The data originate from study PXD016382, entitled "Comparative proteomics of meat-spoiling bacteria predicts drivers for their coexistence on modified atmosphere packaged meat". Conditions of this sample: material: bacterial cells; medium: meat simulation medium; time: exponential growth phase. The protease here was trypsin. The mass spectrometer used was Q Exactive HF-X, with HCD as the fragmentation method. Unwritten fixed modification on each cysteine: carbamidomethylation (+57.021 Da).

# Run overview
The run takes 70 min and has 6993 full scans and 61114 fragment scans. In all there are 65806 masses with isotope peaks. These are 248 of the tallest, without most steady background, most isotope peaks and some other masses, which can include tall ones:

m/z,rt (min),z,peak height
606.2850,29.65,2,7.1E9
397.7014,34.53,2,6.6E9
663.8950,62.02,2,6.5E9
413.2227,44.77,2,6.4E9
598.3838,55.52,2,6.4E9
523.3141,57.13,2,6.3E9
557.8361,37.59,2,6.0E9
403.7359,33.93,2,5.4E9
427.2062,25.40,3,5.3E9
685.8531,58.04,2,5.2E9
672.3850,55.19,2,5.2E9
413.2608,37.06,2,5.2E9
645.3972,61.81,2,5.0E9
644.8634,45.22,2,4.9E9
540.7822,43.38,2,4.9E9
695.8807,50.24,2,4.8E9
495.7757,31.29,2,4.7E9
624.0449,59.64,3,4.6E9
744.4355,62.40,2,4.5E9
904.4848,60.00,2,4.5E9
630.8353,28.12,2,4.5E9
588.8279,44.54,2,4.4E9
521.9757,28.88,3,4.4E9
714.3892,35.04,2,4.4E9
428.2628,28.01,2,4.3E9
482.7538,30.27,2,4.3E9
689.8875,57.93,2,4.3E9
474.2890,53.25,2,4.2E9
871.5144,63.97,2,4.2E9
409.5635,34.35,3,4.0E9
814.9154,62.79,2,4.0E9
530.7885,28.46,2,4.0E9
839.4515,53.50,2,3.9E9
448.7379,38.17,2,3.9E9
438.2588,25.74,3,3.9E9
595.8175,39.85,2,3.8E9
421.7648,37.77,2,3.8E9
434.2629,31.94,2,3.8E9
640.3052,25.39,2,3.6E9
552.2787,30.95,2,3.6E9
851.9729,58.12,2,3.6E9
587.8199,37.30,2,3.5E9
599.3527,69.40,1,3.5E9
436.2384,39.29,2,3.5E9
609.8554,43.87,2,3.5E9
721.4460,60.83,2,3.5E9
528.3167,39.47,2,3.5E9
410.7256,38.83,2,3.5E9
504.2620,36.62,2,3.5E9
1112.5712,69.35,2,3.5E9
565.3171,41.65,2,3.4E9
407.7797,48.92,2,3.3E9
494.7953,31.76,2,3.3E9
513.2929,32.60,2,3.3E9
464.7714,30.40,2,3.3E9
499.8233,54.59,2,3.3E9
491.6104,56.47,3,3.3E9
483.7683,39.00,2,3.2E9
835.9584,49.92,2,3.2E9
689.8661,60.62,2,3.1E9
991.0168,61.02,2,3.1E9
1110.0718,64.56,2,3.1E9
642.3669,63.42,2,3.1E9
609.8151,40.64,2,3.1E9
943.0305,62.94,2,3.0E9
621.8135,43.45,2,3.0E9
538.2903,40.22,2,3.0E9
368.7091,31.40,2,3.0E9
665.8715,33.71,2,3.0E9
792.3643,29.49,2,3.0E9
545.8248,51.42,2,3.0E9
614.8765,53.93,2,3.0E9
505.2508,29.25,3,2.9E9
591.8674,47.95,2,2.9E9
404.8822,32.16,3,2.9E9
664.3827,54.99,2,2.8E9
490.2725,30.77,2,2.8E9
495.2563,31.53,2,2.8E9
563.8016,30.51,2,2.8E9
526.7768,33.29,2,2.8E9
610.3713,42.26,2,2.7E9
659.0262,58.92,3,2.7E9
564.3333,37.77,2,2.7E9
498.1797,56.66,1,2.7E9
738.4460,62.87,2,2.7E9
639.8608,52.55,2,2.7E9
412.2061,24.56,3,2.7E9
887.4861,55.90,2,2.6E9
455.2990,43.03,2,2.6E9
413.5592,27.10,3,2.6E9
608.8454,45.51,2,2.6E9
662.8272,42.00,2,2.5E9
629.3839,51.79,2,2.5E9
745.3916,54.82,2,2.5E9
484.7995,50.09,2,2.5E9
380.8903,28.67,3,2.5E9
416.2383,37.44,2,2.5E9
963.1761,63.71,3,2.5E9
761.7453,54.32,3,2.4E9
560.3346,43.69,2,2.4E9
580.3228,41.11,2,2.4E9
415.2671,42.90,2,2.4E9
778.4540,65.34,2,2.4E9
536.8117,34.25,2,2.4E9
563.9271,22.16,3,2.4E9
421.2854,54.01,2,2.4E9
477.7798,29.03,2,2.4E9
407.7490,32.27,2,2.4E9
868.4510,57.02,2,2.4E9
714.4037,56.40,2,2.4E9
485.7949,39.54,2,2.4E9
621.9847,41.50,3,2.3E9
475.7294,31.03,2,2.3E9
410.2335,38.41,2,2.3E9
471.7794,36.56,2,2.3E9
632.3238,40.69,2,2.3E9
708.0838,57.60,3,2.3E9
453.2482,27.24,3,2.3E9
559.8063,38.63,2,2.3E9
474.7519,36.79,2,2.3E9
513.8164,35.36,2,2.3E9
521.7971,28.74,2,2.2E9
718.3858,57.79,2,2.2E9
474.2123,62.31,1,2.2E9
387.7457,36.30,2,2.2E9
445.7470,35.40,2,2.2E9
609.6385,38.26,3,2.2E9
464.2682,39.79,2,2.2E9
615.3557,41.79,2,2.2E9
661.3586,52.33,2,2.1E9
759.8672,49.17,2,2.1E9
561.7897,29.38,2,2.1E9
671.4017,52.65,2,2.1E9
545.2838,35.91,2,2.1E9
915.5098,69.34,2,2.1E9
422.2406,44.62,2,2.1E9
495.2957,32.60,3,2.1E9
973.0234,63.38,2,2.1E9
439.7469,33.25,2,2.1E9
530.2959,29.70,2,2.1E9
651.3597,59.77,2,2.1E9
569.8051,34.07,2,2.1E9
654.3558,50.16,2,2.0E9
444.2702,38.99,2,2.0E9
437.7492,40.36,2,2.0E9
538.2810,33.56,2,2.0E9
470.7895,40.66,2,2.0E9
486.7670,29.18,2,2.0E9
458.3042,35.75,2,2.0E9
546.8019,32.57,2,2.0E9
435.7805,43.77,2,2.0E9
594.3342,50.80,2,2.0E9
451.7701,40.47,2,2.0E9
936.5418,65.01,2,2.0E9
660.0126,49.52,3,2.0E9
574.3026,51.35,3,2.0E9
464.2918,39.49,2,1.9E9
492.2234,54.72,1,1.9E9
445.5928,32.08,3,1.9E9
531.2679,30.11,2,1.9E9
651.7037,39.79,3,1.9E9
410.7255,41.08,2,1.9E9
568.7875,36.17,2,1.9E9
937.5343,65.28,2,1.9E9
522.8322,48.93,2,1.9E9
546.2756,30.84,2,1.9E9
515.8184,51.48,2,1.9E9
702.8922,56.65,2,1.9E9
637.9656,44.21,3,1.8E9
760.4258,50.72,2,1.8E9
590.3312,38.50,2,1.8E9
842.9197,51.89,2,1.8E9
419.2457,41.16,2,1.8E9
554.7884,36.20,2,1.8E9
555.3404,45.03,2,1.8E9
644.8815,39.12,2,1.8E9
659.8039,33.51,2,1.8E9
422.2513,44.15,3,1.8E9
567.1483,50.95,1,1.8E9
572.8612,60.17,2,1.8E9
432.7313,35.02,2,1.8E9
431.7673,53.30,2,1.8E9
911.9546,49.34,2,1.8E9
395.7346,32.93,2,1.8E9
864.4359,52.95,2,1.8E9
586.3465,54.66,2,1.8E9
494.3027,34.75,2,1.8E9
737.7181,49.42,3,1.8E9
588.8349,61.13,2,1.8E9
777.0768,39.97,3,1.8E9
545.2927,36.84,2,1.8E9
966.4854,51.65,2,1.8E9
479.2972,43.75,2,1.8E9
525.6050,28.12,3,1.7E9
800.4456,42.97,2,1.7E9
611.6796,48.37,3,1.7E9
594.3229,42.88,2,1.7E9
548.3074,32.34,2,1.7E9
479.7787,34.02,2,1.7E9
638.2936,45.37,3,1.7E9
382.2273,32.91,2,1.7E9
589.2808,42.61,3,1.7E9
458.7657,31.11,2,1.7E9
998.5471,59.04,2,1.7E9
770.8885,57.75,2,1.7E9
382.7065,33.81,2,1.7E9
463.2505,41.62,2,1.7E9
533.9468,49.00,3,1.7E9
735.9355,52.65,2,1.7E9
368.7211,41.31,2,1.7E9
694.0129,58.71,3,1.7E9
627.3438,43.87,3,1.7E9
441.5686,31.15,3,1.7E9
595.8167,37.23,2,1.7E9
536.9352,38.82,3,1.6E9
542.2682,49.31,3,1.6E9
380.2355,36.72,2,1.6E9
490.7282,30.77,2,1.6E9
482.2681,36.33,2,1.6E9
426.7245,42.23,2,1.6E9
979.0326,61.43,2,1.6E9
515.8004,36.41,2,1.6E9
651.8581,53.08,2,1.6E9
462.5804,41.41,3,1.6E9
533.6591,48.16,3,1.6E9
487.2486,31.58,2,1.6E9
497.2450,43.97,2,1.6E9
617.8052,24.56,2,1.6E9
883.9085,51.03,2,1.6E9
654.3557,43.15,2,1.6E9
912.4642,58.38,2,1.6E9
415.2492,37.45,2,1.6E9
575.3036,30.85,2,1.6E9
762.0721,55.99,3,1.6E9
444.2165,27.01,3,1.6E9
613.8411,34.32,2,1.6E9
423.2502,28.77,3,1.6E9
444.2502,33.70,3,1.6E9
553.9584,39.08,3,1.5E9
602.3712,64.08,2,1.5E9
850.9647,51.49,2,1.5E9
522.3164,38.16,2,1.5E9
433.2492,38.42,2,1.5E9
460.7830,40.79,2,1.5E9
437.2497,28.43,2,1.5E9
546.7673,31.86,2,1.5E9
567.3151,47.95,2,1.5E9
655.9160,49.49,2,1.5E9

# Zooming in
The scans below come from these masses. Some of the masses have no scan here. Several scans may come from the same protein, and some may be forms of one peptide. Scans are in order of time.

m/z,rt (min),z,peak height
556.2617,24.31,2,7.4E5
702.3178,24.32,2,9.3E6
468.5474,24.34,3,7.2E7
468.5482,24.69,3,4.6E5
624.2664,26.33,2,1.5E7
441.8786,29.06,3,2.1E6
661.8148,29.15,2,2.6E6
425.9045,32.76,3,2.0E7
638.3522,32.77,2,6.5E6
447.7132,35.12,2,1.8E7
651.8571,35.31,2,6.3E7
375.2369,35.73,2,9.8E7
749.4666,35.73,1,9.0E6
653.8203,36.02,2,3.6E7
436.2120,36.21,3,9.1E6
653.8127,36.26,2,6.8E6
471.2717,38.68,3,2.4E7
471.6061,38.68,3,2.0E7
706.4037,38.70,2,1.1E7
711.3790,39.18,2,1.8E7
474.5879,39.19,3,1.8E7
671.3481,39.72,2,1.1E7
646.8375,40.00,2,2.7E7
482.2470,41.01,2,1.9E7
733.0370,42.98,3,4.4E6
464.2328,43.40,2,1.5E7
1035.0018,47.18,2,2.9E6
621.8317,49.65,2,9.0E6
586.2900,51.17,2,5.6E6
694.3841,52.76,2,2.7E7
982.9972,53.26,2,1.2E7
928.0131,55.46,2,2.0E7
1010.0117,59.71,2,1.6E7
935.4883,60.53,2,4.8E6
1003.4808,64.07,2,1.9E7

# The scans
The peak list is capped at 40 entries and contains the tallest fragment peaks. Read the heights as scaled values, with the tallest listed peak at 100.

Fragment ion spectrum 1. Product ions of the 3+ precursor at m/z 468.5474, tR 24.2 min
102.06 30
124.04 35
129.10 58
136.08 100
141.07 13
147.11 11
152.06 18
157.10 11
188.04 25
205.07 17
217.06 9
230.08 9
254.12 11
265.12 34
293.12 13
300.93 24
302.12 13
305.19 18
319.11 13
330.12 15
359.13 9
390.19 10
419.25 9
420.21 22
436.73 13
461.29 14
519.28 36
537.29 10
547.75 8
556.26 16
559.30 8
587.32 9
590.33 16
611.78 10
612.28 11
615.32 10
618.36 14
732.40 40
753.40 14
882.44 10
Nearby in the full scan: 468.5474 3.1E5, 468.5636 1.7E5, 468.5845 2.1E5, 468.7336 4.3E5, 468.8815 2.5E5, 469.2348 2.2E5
Annotation:
102.06	imm(E)
136.08	imm(Y)
265.12	a2
293.12	b2
359.13	int END
461.29	y4
547.75	y9-NH3++
556.26	y9++
590.33	y5
611.78	y10-H2O++
612.28	y10-NH3++
753.40	y6
882.44	y7
Putative IDs:
  YENDEYESAKR 99%

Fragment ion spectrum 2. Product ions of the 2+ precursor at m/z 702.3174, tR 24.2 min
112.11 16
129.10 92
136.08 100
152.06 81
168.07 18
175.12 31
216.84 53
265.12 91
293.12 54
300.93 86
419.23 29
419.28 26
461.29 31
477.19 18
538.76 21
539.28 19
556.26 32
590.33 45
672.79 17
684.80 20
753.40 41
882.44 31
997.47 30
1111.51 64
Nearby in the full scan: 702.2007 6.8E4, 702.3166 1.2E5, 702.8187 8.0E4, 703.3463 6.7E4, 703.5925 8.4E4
Same neutral mass as scan 1, in a different charge state and at about the same time. Shared peaks include scan 1's b2, y4, y5, y6, y7 and y9++.
Annotation:
136.08	imm(Y)
175.12	y1
265.12	a2
293.12	b2
461.29	y4
556.26	y9++
590.33	y5
753.40	y6
882.44	y7
997.47	y8
1111.51	y9
Putative IDs:
  YENDEYESAKR 99%

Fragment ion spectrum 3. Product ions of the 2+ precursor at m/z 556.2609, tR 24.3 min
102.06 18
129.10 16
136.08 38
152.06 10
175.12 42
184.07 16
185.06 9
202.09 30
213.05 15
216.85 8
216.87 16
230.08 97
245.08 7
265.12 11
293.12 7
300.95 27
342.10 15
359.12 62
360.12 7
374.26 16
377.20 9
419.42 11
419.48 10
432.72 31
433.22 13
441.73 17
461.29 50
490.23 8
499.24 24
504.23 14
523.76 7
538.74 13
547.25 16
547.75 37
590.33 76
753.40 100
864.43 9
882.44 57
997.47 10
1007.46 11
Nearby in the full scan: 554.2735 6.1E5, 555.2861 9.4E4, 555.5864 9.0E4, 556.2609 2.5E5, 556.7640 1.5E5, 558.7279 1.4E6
Compared with scan 2, the neutral mass is about 292.11 Da lighter. The two peak together, so the shorter may have broken off the longer in the ion source. Shared peaks include scan 2's y1, y4, y5, y6, y7 and y8.
Annotation:
102.06	imm(E)
136.08	imm(Y)
175.12	y1
202.09	a2
213.05	b2-NH3
230.08	b2
245.08	int DE
265.12	int EY-CO
293.12	int EY
342.10	b3-NH3
359.12	b3
374.26	y3
377.20	y6++
432.72	y7-H2O++
441.73	y7++
461.29	y4
499.24	y8++
547.25	precursor-H2O++
547.75	precursor-NH3++
590.33	y5
753.40	y6
864.43	y7-H2O
882.44	y7
997.47	y8
Putative IDs:
  NDEYESAKR 99%

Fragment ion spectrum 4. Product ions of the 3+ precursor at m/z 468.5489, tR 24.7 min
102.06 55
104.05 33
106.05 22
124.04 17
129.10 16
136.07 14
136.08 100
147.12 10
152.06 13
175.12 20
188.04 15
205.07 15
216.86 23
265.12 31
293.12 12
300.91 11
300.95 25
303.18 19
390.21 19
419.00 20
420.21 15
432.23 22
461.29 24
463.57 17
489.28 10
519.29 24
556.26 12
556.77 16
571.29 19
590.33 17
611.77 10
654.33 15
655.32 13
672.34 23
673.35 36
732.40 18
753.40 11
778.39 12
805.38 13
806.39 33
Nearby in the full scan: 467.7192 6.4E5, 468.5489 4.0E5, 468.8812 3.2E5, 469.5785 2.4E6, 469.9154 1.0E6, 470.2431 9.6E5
The same precursor as scan 1. The peaks in common include that scan's b2, y4, y5, y6 and y9++.
Annotation:
102.06	imm(E)
136.08	imm(Y)
175.12	y1
265.12	a2
293.12	b2
461.29	y4
556.26	y9++
556.77	y9++ M+1
590.33	y5
753.40	y6
Putative IDs:
  YENDEYESAKR 99%

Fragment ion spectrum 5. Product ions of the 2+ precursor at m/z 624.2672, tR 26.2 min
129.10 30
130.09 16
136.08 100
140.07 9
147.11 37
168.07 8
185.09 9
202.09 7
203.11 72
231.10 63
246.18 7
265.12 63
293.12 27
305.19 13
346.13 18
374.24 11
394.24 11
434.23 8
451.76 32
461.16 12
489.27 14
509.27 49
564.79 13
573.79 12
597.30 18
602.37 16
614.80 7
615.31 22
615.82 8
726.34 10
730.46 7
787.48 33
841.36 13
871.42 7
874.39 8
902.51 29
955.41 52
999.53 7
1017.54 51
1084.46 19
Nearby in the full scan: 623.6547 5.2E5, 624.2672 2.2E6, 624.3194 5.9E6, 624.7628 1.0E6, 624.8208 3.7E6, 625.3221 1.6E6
Relative to scan 2, the neutral mass is about 156.10 Da lighter. Recurring here: that scan's b2. Shifted by that mass: scan 2's y4 to 305.19 (y3 here), y5 to 434.23 (y4 here), y6 to 597.30 (y5 here), y7 to 726.34 (y6 here), y8 to 841.36 (y7 here).
Annotation:
129.10	y1-H2O
130.09	y1-NH3
136.08	imm(Y)
147.11	y1
265.12	a2
293.12	b2
305.19	y3
434.23	y4
597.30	y5
726.34	y6
841.36	y7
955.41	y8
1084.46	y9
Putative IDs:
  YENDEYESAK 99%

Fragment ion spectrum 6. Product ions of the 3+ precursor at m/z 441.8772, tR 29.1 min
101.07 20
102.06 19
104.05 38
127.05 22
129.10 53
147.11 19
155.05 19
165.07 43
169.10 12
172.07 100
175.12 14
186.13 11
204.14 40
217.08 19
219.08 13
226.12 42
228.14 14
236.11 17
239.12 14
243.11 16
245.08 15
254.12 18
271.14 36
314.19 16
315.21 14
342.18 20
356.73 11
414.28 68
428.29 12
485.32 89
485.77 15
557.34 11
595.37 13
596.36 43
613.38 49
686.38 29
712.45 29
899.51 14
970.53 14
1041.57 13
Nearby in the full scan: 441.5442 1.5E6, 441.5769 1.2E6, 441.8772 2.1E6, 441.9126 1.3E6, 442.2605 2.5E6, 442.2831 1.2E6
Annotation: none made
Putative IDs: unidentified

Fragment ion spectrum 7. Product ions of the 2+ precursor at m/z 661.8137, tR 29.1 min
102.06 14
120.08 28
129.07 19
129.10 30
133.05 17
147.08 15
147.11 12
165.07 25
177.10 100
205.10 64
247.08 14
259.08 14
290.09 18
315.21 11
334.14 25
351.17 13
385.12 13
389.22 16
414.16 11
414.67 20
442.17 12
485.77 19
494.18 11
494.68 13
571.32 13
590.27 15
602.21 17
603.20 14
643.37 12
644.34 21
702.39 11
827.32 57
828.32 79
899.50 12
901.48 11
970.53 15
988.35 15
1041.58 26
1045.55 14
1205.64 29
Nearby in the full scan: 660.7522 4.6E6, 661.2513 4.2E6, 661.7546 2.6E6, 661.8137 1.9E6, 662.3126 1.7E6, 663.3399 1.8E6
Annotation:
147.11	y1
247.08	b2
315.21	y3
Putative IDs:
  MDEEDLM[+15.9949]KPAK 90%

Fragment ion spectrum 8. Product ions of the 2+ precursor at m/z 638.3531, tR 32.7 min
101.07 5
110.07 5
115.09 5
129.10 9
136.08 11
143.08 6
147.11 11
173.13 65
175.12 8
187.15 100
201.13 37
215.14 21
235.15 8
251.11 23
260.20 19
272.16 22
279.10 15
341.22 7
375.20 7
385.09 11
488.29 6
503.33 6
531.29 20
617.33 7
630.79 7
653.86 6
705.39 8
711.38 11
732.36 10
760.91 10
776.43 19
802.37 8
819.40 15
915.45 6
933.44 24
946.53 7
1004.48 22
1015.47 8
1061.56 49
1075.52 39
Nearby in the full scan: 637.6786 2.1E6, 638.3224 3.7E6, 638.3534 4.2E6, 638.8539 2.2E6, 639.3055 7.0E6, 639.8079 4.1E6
Annotation:
129.10	y1-H2O
147.11	y1
187.15	a2
215.14	b2
260.20	y2
272.16	int IAS
503.33	y4
531.29	y10++
705.39	y6
776.43	y7
946.53	y9
1061.56	y10
Putative IDs:
  TIN[+0.9840]GIASDKDLK 99%

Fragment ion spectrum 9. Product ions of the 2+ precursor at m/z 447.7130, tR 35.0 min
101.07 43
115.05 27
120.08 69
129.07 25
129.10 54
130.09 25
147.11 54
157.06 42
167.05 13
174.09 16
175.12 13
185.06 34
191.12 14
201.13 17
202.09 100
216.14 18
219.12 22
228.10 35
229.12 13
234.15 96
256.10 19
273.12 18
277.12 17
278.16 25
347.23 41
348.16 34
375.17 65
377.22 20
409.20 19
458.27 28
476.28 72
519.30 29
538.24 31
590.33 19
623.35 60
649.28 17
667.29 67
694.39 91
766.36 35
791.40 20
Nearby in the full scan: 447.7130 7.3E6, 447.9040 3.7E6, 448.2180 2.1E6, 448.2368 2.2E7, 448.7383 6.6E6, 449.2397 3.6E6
Annotation:
101.07	a2
129.07	b2
129.10	y1-H2O
130.09	y1-NH3
147.11	y1
278.16	y2
375.17	y6-NH3++
409.20	y3
538.24	y4
649.28	y5-H2O
667.29	y5
766.36	y6
Putative IDs:
  GAVEEMMK 99%
Probably co-isolated: SNAFEISK (2+, m/z 448.24): b2 202.09, y2 234.15, b3 273.12, y3 347.23, y4 476.28, y5 623.35, y6 694.39

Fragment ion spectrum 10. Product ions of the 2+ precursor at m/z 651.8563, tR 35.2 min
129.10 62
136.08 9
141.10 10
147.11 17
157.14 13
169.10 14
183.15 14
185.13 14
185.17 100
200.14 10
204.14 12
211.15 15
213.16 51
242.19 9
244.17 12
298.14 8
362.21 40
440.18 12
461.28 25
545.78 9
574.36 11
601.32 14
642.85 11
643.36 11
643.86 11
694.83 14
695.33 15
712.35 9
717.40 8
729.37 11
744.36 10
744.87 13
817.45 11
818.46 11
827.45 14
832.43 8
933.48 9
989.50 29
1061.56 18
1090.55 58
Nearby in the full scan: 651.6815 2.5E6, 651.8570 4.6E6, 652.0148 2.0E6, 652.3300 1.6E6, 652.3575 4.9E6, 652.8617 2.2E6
Annotation:
129.10	y1-H2O
147.11	y1
185.17	a2
213.16	b2
362.21	y3
461.28	y4
545.78	y10++
574.36	y5
642.85	precursor-H2O++
643.36	precursor-H2O++ M+1
643.86	precursor-H2O++ M+2
817.45	y7
989.50	y9
1090.55	y10
Putative IDs:
  VLTGDNEIVSQK 99%

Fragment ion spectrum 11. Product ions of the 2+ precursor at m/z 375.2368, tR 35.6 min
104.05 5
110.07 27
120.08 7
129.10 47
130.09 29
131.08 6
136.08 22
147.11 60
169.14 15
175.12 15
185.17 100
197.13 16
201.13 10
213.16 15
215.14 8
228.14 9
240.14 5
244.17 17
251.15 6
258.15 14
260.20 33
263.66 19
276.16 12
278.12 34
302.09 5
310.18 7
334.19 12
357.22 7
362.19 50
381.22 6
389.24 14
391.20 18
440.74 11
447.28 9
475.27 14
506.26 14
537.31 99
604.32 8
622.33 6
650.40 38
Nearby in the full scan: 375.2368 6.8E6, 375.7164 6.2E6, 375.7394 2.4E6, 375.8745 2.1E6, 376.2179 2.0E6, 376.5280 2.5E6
Annotation:
129.10	y1-H2O
130.09	y1-NH3
136.08	imm(Y)
147.11	y1
185.17	a2
213.16	b2
228.14	int GVA
310.18	y2
381.22	y3
391.20	int GVAY
537.31	y5
650.40	y6
Putative IDs:
  VLGVAYK 95%

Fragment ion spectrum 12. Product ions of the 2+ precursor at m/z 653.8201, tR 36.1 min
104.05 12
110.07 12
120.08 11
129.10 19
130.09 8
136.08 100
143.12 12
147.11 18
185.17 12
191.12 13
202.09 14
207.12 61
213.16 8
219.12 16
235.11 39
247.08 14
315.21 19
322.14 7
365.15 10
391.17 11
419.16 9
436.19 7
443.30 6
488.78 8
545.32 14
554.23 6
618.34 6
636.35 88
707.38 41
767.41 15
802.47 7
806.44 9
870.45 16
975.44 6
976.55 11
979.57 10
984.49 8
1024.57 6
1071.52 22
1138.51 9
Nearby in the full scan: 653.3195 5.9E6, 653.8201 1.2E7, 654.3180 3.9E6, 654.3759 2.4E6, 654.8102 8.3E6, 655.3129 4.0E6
Annotation:
120.08	imm(F)
129.10	y1-H2O
130.09	y1-NH3
136.08	imm(Y)
147.11	y1
202.09	int SN
207.12	a2
235.11	b2
322.14	b3
365.15	int SNY
419.16	b4-NH3
436.19	b4
618.34	y6-H2O
636.35	y6
707.38	y7
870.45	y8
984.49	y9
1071.52	y10
Putative IDs:
  YASNYAPGSTFK as its M+1 isotope 90%

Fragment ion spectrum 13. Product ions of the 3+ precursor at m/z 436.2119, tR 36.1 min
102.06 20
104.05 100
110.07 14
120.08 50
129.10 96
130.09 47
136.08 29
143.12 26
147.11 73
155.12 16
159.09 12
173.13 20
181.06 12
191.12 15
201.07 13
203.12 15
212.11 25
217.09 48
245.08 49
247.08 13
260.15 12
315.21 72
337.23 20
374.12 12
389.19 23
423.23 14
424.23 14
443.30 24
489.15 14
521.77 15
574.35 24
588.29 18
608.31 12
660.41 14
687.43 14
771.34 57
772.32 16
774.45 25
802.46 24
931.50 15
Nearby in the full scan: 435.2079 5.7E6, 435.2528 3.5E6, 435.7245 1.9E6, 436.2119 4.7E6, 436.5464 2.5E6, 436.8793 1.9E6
Relative to scan 7, the neutral mass is about 16.00 Da lighter. Recurring here: scan 7's b2, y1 and y3.
Annotation:
102.06	imm(E)
104.05	imm(M)
129.10	y1-H2O
130.09	y1-NH3
147.11	y1
247.08	b2
315.21	y3
374.12	int DEE
443.30	y4
521.77	y9-H2O++
574.35	y5
588.29	y10++
687.43	y6
802.46	y7
931.50	y8
Putative IDs:
  MDEEDLMKPAK 99%

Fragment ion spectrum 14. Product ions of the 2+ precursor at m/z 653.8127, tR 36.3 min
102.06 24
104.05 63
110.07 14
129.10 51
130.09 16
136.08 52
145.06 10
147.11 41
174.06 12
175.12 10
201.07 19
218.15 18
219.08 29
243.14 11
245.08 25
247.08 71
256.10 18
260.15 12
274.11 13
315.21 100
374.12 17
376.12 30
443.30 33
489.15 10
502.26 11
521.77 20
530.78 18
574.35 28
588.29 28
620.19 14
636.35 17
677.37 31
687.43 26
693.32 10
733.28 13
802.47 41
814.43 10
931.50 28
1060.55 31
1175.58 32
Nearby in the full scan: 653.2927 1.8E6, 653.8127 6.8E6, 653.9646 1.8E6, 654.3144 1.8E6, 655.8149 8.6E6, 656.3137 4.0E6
The same neutral mass as scan 13, at another charge and at about the same time. Recurring here: that scan's y1, y3, y4, y5, y6, y7, y8 and y10++.
Annotation:
102.06	imm(E)
104.05	imm(M)
129.10	y1-H2O
130.09	y1-NH3
147.11	y1
218.15	y2
219.08	a2
245.08	int DE
247.08	b2
260.15	int MK
315.21	y3
374.12	int DEE
376.12	b3
443.30	y4
521.77	y9-H2O++
530.78	y9++
574.35	y5
588.29	y10++
620.19	b5
687.43	y6
733.28	b6
802.47	y7
931.50	y8
1060.55	y9
1175.58	y10
Putative IDs:
  MDEEDLMKPAK 99%

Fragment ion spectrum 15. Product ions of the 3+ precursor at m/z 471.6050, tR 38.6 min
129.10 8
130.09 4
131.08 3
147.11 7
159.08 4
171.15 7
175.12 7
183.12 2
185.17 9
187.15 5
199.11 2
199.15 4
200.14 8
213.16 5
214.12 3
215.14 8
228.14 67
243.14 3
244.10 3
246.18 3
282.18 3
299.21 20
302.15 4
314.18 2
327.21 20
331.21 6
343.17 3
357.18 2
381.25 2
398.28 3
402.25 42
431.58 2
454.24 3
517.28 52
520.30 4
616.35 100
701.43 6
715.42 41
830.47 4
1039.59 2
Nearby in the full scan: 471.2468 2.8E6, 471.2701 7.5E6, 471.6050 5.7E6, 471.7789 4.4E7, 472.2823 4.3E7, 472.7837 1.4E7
Annotation:
129.10	y1-H2O
130.09	y1-NH3
131.08	a2
147.11	y1
159.08	b2
246.18	y2
520.30	y9++
1039.59	y9
Putative IDs:
  TGTITEDHVVLVK as its M+1 isotope 60%

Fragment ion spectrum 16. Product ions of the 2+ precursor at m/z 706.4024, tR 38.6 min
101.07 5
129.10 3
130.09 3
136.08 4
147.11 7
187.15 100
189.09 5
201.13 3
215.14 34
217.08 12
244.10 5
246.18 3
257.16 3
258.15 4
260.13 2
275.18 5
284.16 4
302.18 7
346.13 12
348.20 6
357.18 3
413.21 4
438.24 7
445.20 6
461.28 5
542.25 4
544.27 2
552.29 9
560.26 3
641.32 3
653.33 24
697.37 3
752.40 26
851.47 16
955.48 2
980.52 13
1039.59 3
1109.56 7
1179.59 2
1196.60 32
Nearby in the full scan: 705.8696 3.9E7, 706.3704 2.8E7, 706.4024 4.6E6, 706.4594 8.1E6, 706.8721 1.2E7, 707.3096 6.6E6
Annotation:
130.09	y1-NH3
147.11	y1
246.18	y2
260.13	b3
1039.59	y9
Putative IDs:
  TGTITEDHVVLVK 90%

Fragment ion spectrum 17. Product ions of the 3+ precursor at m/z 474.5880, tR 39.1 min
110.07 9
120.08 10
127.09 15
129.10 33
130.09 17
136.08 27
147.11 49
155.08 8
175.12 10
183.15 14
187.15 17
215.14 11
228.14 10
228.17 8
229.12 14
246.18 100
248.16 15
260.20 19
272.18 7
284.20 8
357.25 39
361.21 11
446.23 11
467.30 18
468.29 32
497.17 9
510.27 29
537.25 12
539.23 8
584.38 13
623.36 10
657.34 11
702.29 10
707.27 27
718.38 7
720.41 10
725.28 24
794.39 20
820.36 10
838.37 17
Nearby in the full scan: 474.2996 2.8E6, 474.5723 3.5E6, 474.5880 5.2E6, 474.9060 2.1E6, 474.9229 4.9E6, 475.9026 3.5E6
Annotation:
110.07	imm(H)
129.10	y1-H2O
130.09	y1-NH3
147.11	y1
229.12	b2
260.20	y2
357.25	y3
467.30	y4-H2O
468.29	y4-NH3
497.17	int HEDD
584.38	y5
707.27	b6-H2O
725.28	b6
820.36	b7-H2O
838.37	b7
Putative IDs:
  EVHEDDLVQPLK 99%

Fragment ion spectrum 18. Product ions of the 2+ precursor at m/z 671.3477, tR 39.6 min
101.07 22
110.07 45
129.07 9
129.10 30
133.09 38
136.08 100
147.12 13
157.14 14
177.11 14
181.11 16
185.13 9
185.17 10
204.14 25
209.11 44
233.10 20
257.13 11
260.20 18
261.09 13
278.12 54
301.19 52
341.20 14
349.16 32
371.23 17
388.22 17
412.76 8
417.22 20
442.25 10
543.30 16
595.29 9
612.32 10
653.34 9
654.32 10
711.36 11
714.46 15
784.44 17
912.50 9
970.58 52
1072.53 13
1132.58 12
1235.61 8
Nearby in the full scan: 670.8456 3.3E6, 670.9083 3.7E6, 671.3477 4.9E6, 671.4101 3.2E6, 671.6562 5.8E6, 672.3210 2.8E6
Annotation:
110.07	imm(H)
129.10	y1-H2O
136.08	imm(Y)
147.12	y1
181.11	a2
204.14	y2
209.11	b2
301.19	y3
388.22	y4
1132.58	y10
Putative IDs:
  HAGTIYYFSPGK as its M+1 isotope 85%

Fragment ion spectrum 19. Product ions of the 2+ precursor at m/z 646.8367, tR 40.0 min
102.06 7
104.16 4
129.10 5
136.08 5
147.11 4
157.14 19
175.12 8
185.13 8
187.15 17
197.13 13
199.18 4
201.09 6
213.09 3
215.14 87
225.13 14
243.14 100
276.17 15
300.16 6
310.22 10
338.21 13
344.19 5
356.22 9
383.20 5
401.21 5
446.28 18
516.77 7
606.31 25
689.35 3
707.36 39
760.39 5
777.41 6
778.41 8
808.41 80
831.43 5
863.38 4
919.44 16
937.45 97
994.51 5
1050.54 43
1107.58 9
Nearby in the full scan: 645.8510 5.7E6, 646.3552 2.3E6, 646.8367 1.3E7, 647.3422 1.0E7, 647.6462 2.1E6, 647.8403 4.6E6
Annotation:
102.06	a1
175.12	y1
215.14	a2
225.13	b2-H2O
243.14	b2
276.17	y2
338.21	b3-H2O
344.19	int IET
356.22	b3
446.28	y4
516.77	y9-H2O++
606.31	y5
689.35	y6-H2O
707.36	y6
808.41	y7
919.44	y8-H2O
937.45	y8
1050.54	y9
Putative IDs:
  ELIETTCAVTR 75%
  ELIETTCGITR 10%
More than one sequence is compatible with the scan.

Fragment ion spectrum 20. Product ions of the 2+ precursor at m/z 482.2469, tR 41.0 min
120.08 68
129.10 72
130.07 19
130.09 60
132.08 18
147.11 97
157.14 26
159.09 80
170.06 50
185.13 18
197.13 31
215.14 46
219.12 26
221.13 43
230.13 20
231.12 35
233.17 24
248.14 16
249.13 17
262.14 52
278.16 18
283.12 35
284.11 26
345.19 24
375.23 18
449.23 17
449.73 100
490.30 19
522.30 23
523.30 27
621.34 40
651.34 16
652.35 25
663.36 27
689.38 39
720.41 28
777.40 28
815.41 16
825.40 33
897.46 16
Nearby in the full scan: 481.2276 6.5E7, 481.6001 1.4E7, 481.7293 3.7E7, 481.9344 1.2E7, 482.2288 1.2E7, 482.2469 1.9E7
Annotation:
130.09	y1-NH3
147.11	y1
159.09	imm(W)
278.16	y2
283.12	b2-H2O
663.36	y6
777.40	y7
Putative IDs:
  WNTGNLMK 98%

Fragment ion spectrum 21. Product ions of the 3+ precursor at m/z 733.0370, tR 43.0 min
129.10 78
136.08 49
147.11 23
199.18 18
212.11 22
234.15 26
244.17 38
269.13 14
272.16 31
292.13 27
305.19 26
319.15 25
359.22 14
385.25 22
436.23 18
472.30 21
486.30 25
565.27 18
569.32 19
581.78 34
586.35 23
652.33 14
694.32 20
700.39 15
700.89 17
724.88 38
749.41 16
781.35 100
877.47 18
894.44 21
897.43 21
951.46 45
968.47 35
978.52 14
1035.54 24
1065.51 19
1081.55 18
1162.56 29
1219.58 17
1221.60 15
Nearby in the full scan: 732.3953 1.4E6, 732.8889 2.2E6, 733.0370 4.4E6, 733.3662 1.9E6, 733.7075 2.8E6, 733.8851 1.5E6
Annotation:
129.10	y1-H2O
136.08	imm(Y)
147.11	y1
212.11	int PN
234.15	y2
269.13	int GPN
292.13	int YQ
305.19	y3
436.23	y4
472.30	b4
565.27	y5
569.32	b5-NH3
581.78	y11++
586.35	b5
652.33	b12++
694.32	y6
749.41	b6
781.35	y7
877.47	b7
894.44	y8
951.46	y9
978.52	b8
1035.54	b9
1065.51	y10
1162.56	y11
1219.58	y12
Putative IDs:
  KVMINYQTGPNGLSEEMASK 99%

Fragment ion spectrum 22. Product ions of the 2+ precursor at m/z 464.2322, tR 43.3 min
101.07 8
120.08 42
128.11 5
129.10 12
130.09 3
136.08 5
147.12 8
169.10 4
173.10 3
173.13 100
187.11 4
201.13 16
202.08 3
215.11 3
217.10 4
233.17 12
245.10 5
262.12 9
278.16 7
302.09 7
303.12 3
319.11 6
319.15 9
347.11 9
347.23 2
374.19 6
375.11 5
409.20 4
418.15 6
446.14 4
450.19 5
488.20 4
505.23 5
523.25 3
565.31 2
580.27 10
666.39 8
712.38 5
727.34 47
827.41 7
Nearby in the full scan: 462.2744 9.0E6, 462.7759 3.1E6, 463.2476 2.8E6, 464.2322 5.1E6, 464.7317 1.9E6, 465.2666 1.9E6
Annotation:
120.08	imm(F)
129.10	y1-H2O
130.09	y1-NH3
147.12	y1
173.13	a2
201.13	b2
262.12	y4++
278.16	y2
303.12	int GNM
319.15	int FGN
409.20	y3
450.19	int FGNM
505.23	y4-H2O
523.25	y4
580.27	y5
727.34	y6
Putative IDs:
  TVFGNMMK 99%

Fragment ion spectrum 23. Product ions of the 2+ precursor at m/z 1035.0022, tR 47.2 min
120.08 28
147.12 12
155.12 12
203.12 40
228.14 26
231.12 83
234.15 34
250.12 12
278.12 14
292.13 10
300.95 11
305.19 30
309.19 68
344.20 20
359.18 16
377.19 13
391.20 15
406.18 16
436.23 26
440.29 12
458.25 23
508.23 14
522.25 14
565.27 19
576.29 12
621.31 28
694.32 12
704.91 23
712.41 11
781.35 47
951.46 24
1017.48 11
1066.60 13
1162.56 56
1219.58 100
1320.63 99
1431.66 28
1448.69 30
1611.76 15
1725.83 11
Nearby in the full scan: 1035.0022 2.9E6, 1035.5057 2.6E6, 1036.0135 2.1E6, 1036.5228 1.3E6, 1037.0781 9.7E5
Against scan 21, this peptide measures about 128.10 Da lighter. Shared peaks include that scan's y3, y4, y5, y6, y7, y9, y11 and y12. Moved by the same mass: scan 21's b4 to 344.20 (b3 here), b5 to 458.25 (b4 here), b6 to 621.31 (b5 here).
Annotation:
147.12	y1
203.12	a2
228.14	int IN
231.12	b2
234.15	y2
250.12	int NY-CO
278.12	int NY
292.13	int YQ
305.19	y3
344.20	b3
359.18	int MIN
391.20	int INY
406.18	int NYQ
436.23	y4
458.25	b4
522.25	int MINY
565.27	y5
621.31	b5
694.32	y6
781.35	y7
951.46	y9
1162.56	y11
1219.58	y12
1320.63	y13
1431.66	y14-NH3
1448.69	y14
1611.76	y15
Putative IDs:
  VMINYQTGPNGLSEEMASK 99%

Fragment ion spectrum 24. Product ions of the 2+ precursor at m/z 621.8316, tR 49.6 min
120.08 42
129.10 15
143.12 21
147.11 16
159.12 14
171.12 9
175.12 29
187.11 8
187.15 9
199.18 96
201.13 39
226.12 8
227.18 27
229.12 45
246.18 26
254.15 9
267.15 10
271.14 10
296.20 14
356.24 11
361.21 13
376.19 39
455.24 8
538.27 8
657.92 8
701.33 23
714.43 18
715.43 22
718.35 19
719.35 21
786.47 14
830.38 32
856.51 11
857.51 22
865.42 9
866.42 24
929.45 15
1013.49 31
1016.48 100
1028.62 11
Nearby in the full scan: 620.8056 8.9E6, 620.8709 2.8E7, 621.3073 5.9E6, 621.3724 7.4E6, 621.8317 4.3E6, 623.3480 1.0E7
Annotation:
120.08	imm(F)
159.12	int SV-CO
175.12	y1
187.11	int SV
199.18	a2
201.13	int IS
227.18	b2
229.12	int VE
296.20	b3-H2O
538.27	y4
701.33	y5
830.38	y6
929.45	y7
1016.48	y8
Putative IDs:
  LISVEYTFDR 99%

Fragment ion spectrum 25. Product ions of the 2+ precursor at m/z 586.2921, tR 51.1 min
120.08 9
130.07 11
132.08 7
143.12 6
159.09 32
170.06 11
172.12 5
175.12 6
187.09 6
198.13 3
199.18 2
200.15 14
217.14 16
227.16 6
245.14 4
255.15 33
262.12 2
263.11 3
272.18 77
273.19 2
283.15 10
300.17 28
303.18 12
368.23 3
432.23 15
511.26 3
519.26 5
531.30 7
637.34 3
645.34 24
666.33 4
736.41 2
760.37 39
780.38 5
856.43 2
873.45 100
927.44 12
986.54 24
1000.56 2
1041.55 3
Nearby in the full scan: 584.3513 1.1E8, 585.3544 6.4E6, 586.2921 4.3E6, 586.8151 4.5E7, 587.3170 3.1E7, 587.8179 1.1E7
Annotation:
120.08	imm(F)
175.12	y1
217.14	a2
245.14	b2
432.23	y4
519.26	y5
666.33	y6
780.38	y7
927.44	y8
Putative IDs:
  MIFNFSAEGR 90%
Probably co-isolated: WLLDNVEGAR (2+, m/z 586.82): b2 300.17, y3 303.18, y5 531.30, y6 645.34, y7 760.37, y8 873.45, y9 986.54

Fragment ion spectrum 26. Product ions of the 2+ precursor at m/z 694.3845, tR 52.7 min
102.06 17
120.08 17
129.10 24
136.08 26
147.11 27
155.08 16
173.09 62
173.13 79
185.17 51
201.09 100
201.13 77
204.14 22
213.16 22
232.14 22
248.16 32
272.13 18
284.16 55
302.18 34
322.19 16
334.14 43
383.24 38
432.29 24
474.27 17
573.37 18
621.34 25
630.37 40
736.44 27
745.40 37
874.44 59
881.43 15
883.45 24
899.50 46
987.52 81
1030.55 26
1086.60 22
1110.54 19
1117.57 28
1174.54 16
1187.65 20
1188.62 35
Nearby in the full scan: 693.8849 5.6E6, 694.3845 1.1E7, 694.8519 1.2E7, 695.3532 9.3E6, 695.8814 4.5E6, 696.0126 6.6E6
Annotation:
102.06	imm(E)
173.13	a2
185.17	int VL-CO
201.13	b2
213.16	int VL
232.14	y2
284.16	b3-H2O
302.18	b3
383.24	b4-H2O
474.27	y4
630.37	y6
745.40	y7
874.44	y8
987.52	y9
1086.60	y10
1187.65	y11
Putative IDs:
  SLTVLEDGVLEGR 99%

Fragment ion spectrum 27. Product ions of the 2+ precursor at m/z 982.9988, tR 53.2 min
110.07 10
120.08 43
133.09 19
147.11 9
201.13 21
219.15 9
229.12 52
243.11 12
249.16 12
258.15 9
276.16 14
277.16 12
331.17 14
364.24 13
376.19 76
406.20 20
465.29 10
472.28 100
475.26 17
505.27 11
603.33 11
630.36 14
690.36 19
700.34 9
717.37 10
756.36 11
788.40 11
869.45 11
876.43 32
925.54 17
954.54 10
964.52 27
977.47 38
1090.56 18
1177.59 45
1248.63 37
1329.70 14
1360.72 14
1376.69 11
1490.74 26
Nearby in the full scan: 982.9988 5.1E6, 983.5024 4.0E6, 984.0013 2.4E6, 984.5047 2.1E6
Annotation:
120.08	imm(F)
147.11	y1
201.13	a2
229.12	b2
243.11	int NQ
258.15	y2-H2O
276.16	y2
376.19	b3
472.28	y4
475.26	b4
603.33	y5
690.36	y6
700.34	b6-NH3
717.37	b6
788.40	b7
876.43	y8
977.47	y9
1090.56	y10
1177.59	y11
1248.63	y12
1376.69	y13
1490.74	y14
Putative IDs:
  DLFVNQASLTGESMPVEK 99%
Probably co-isolated: YIEVVGTYNPVVSPAEVK (2+, m/z 982.54): b2 277.16, b3 406.20, b4 505.27, y6 630.36, y13 1360.72

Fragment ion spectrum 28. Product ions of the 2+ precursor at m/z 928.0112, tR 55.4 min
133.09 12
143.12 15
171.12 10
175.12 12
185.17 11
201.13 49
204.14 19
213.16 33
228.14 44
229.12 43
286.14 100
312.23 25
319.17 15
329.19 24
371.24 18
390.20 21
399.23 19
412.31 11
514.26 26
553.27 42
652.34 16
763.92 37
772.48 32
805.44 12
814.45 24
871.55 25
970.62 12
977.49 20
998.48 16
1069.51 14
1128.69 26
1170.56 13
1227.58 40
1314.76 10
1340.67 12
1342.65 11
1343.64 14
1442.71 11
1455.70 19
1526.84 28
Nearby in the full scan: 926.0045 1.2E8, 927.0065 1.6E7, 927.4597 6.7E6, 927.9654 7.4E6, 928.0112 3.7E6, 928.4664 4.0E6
Annotation:
175.12	y1
228.14	b2
329.19	b3
763.92	y15++
772.48	y7
805.44	y16-H2O++
814.45	y16++
871.55	y8
970.62	y9
1128.69	y11
1314.76	y13
1526.84	y15
Putative IDs:
  VQTPDGEGTVVGLNLLSR 90%

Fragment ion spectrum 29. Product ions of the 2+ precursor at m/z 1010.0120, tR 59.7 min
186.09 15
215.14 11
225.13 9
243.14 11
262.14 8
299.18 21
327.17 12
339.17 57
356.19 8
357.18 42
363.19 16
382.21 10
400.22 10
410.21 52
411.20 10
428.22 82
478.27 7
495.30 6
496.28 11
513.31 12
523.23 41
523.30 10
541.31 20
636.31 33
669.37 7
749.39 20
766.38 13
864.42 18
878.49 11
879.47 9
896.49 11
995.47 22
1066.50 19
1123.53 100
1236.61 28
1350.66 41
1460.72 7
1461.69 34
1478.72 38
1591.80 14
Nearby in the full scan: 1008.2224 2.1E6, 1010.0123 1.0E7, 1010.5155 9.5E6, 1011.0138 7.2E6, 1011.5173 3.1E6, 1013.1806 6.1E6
Annotation:
186.09	int NA
215.14	a2
225.13	b2-H2O
243.14	b2
262.14	y2
299.18	int LNA
339.17	b3-H2O
357.18	b3
363.19	y3
400.22	a4
410.21	b4-H2O
411.20	b4-NH3
428.22	b4
513.31	a5
523.23	y4
523.30	b5-H2O
541.31	b5
636.31	y5
669.37	b6
749.39	y6
766.38	b7-NH3
864.42	y7
878.49	b8-H2O
879.47	b8-NH3
896.49	b8
995.47	y8
1066.50	y9
1123.53	y10
1236.61	y11
1350.66	y12
1460.72	y13-H2O
1461.69	y13-NH3
1478.72	y13
1591.80	y14
Putative IDs:
  ELNAIQNLGAMDILCTDK 99%

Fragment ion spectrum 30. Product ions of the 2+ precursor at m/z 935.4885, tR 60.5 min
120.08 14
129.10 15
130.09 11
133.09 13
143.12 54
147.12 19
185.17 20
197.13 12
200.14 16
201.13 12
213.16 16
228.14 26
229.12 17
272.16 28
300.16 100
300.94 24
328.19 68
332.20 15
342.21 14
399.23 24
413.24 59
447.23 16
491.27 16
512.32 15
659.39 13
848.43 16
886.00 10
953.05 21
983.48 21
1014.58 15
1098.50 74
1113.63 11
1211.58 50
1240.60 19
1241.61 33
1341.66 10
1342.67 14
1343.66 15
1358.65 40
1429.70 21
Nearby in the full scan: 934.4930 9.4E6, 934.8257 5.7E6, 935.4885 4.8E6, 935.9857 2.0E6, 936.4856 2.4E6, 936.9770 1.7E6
Annotation:
120.08	imm(F)
129.10	y1-H2O
130.09	y1-NH3
147.12	y1
185.17	a2
213.16	b2
300.16	int DLA
328.19	b3
332.20	int LAF
413.24	int LDLA
447.23	int DLAF
491.27	y4
512.32	b5
659.39	b6
983.48	y8
1098.50	y9
1211.58	y10
1358.65	y11
1429.70	y12
Putative IDs:
  VLDLAFLN[+0.9840]SNYQTGWK 95%

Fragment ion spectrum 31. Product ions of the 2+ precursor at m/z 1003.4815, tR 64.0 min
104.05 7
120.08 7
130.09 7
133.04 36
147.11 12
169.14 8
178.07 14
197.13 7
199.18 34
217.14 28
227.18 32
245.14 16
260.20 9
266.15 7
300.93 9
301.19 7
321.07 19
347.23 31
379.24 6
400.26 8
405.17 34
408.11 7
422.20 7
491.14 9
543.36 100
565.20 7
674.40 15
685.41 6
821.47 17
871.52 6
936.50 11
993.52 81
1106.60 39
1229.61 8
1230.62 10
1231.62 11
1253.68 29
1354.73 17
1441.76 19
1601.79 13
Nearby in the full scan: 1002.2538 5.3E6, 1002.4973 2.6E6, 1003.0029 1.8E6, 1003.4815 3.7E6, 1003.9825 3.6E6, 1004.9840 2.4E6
Annotation:
104.05	imm(M)
120.08	imm(F)
130.09	y1-NH3
133.04	imm(C(cam))
147.11	y1
169.14	int PV-CO
197.13	int PV
217.14	a2
245.14	b2
260.20	y2
321.07	int CC
347.23	y3
405.17	b3
408.11	int CCS
543.36	y5
565.20	b4
674.40	y6
821.47	y7
936.50	y8
993.52	y9
1106.60	y10
1253.68	y11
1354.73	y12
1441.76	y13
1601.79	y14
Putative IDs:
  MLCCSTFLGDFMPVSIK 99%

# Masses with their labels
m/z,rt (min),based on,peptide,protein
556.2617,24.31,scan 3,NDEYESAKR,Signal peptidase (A0A2R8A3B8)
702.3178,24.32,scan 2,YENDEYESAKR,Signal peptidase (A0A2R8A3B8)
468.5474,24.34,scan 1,YENDEYESAKR,Signal peptidase (A0A2R8A3B8)
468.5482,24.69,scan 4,YENDEYESAKR,Signal peptidase (A0A2R8A3B8)
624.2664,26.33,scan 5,YENDEYESAK,Signal peptidase (A0A2R8A3B8)
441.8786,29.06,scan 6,unknown,-
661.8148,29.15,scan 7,MDEEDLM[+15.9949]KPAK,mgtA
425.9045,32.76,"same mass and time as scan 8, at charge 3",TIN[+0.9840]GIASDKDLK,Signal peptidase (A0A2R8A3B8)
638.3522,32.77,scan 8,TIN[+0.9840]GIASDKDLK,Signal peptidase (A0A2R8A3B8)
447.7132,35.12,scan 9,GAVEEMMK,mgtA
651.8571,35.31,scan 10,VLTGDNEIVSQK,mgtA
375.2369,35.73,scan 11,VLGVAYK,mgtA
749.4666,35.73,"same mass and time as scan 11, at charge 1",VLGVAYK,mgtA
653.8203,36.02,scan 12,YASNYAPGSTFK as its M+1 isotope,-
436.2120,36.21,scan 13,MDEEDLMKPAK,mgtA
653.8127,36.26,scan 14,MDEEDLMKPAK,mgtA
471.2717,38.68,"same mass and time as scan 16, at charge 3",TGTITEDHVVLVK,mgtA
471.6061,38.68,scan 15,TGTITEDHVVLVK as its M+1 isotope (uncertain),"mgtA, if the peptide is right"
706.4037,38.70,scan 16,TGTITEDHVVLVK,mgtA
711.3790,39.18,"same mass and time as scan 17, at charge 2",EVHEDDLVQPLK,Signal peptidase (A0A2R8A3B8)
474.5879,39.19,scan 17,EVHEDDLVQPLK,Signal peptidase (A0A2R8A3B8)
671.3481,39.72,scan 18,HAGTIYYFSPGK as its M+1 isotope,Signal peptidase (A0A2R8A3B8)
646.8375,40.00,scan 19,ELIETTCAVTR (uncertain),-
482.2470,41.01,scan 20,WNTGNLMK,mgtA
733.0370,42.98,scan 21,KVMINYQTGPNGLSEEMASK,mgtA
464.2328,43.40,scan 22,TVFGNMMK,mgtA
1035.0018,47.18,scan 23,VMINYQTGPNGLSEEMASK,mgtA
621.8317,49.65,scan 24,LISVEYTFDR,Signal peptidase (A0A2R8A3B8)
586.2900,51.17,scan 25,MIFNFSAEGR,Signal peptidase (A0A2R8A3B8)
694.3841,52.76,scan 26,SLTVLEDGVLEGR,mgtA
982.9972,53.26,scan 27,DLFVNQASLTGESMPVEK,mgtA
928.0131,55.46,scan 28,VQTPDGEGTVVGLNLLSR,Signal peptidase (A0A2R8A3B8)
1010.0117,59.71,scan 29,ELNAIQNLGAMDILCTDK,mgtA
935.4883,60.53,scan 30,VLDLAFLN[+0.9840]SNYQTGWK,mgtA
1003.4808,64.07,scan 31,MLCCSTFLGDFMPVSIK,Signal peptidase (A0A2R8A3B8)

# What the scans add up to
- Scans 1, 2, 3, 4, 5, 8, 17, 18, 24, 25, 28 and 31: 10 peptides of Signal peptidase (CKN69_07365, A0A2R8A3B8). These scans cover residues 11-22, 50-73, 102-111, 114-123, 164-180, 207-217 and 226-243 of its 270 residues.
- Scans 7, 9, 10, 11, 13, 14, 16, 20, 21, 22, 23, 26, 27, 29 and 30: 13 peptides of Magnesium-transporting ATPase, P-type 1 (mgtA, A0A5F0MDN8). These scans cover residues 29-48, 175-192, 328-358, 370-385, 439-446, 482-488, 537-548, 647-667 and 719-737 of its 869 residues. Scan 15 may belong here too.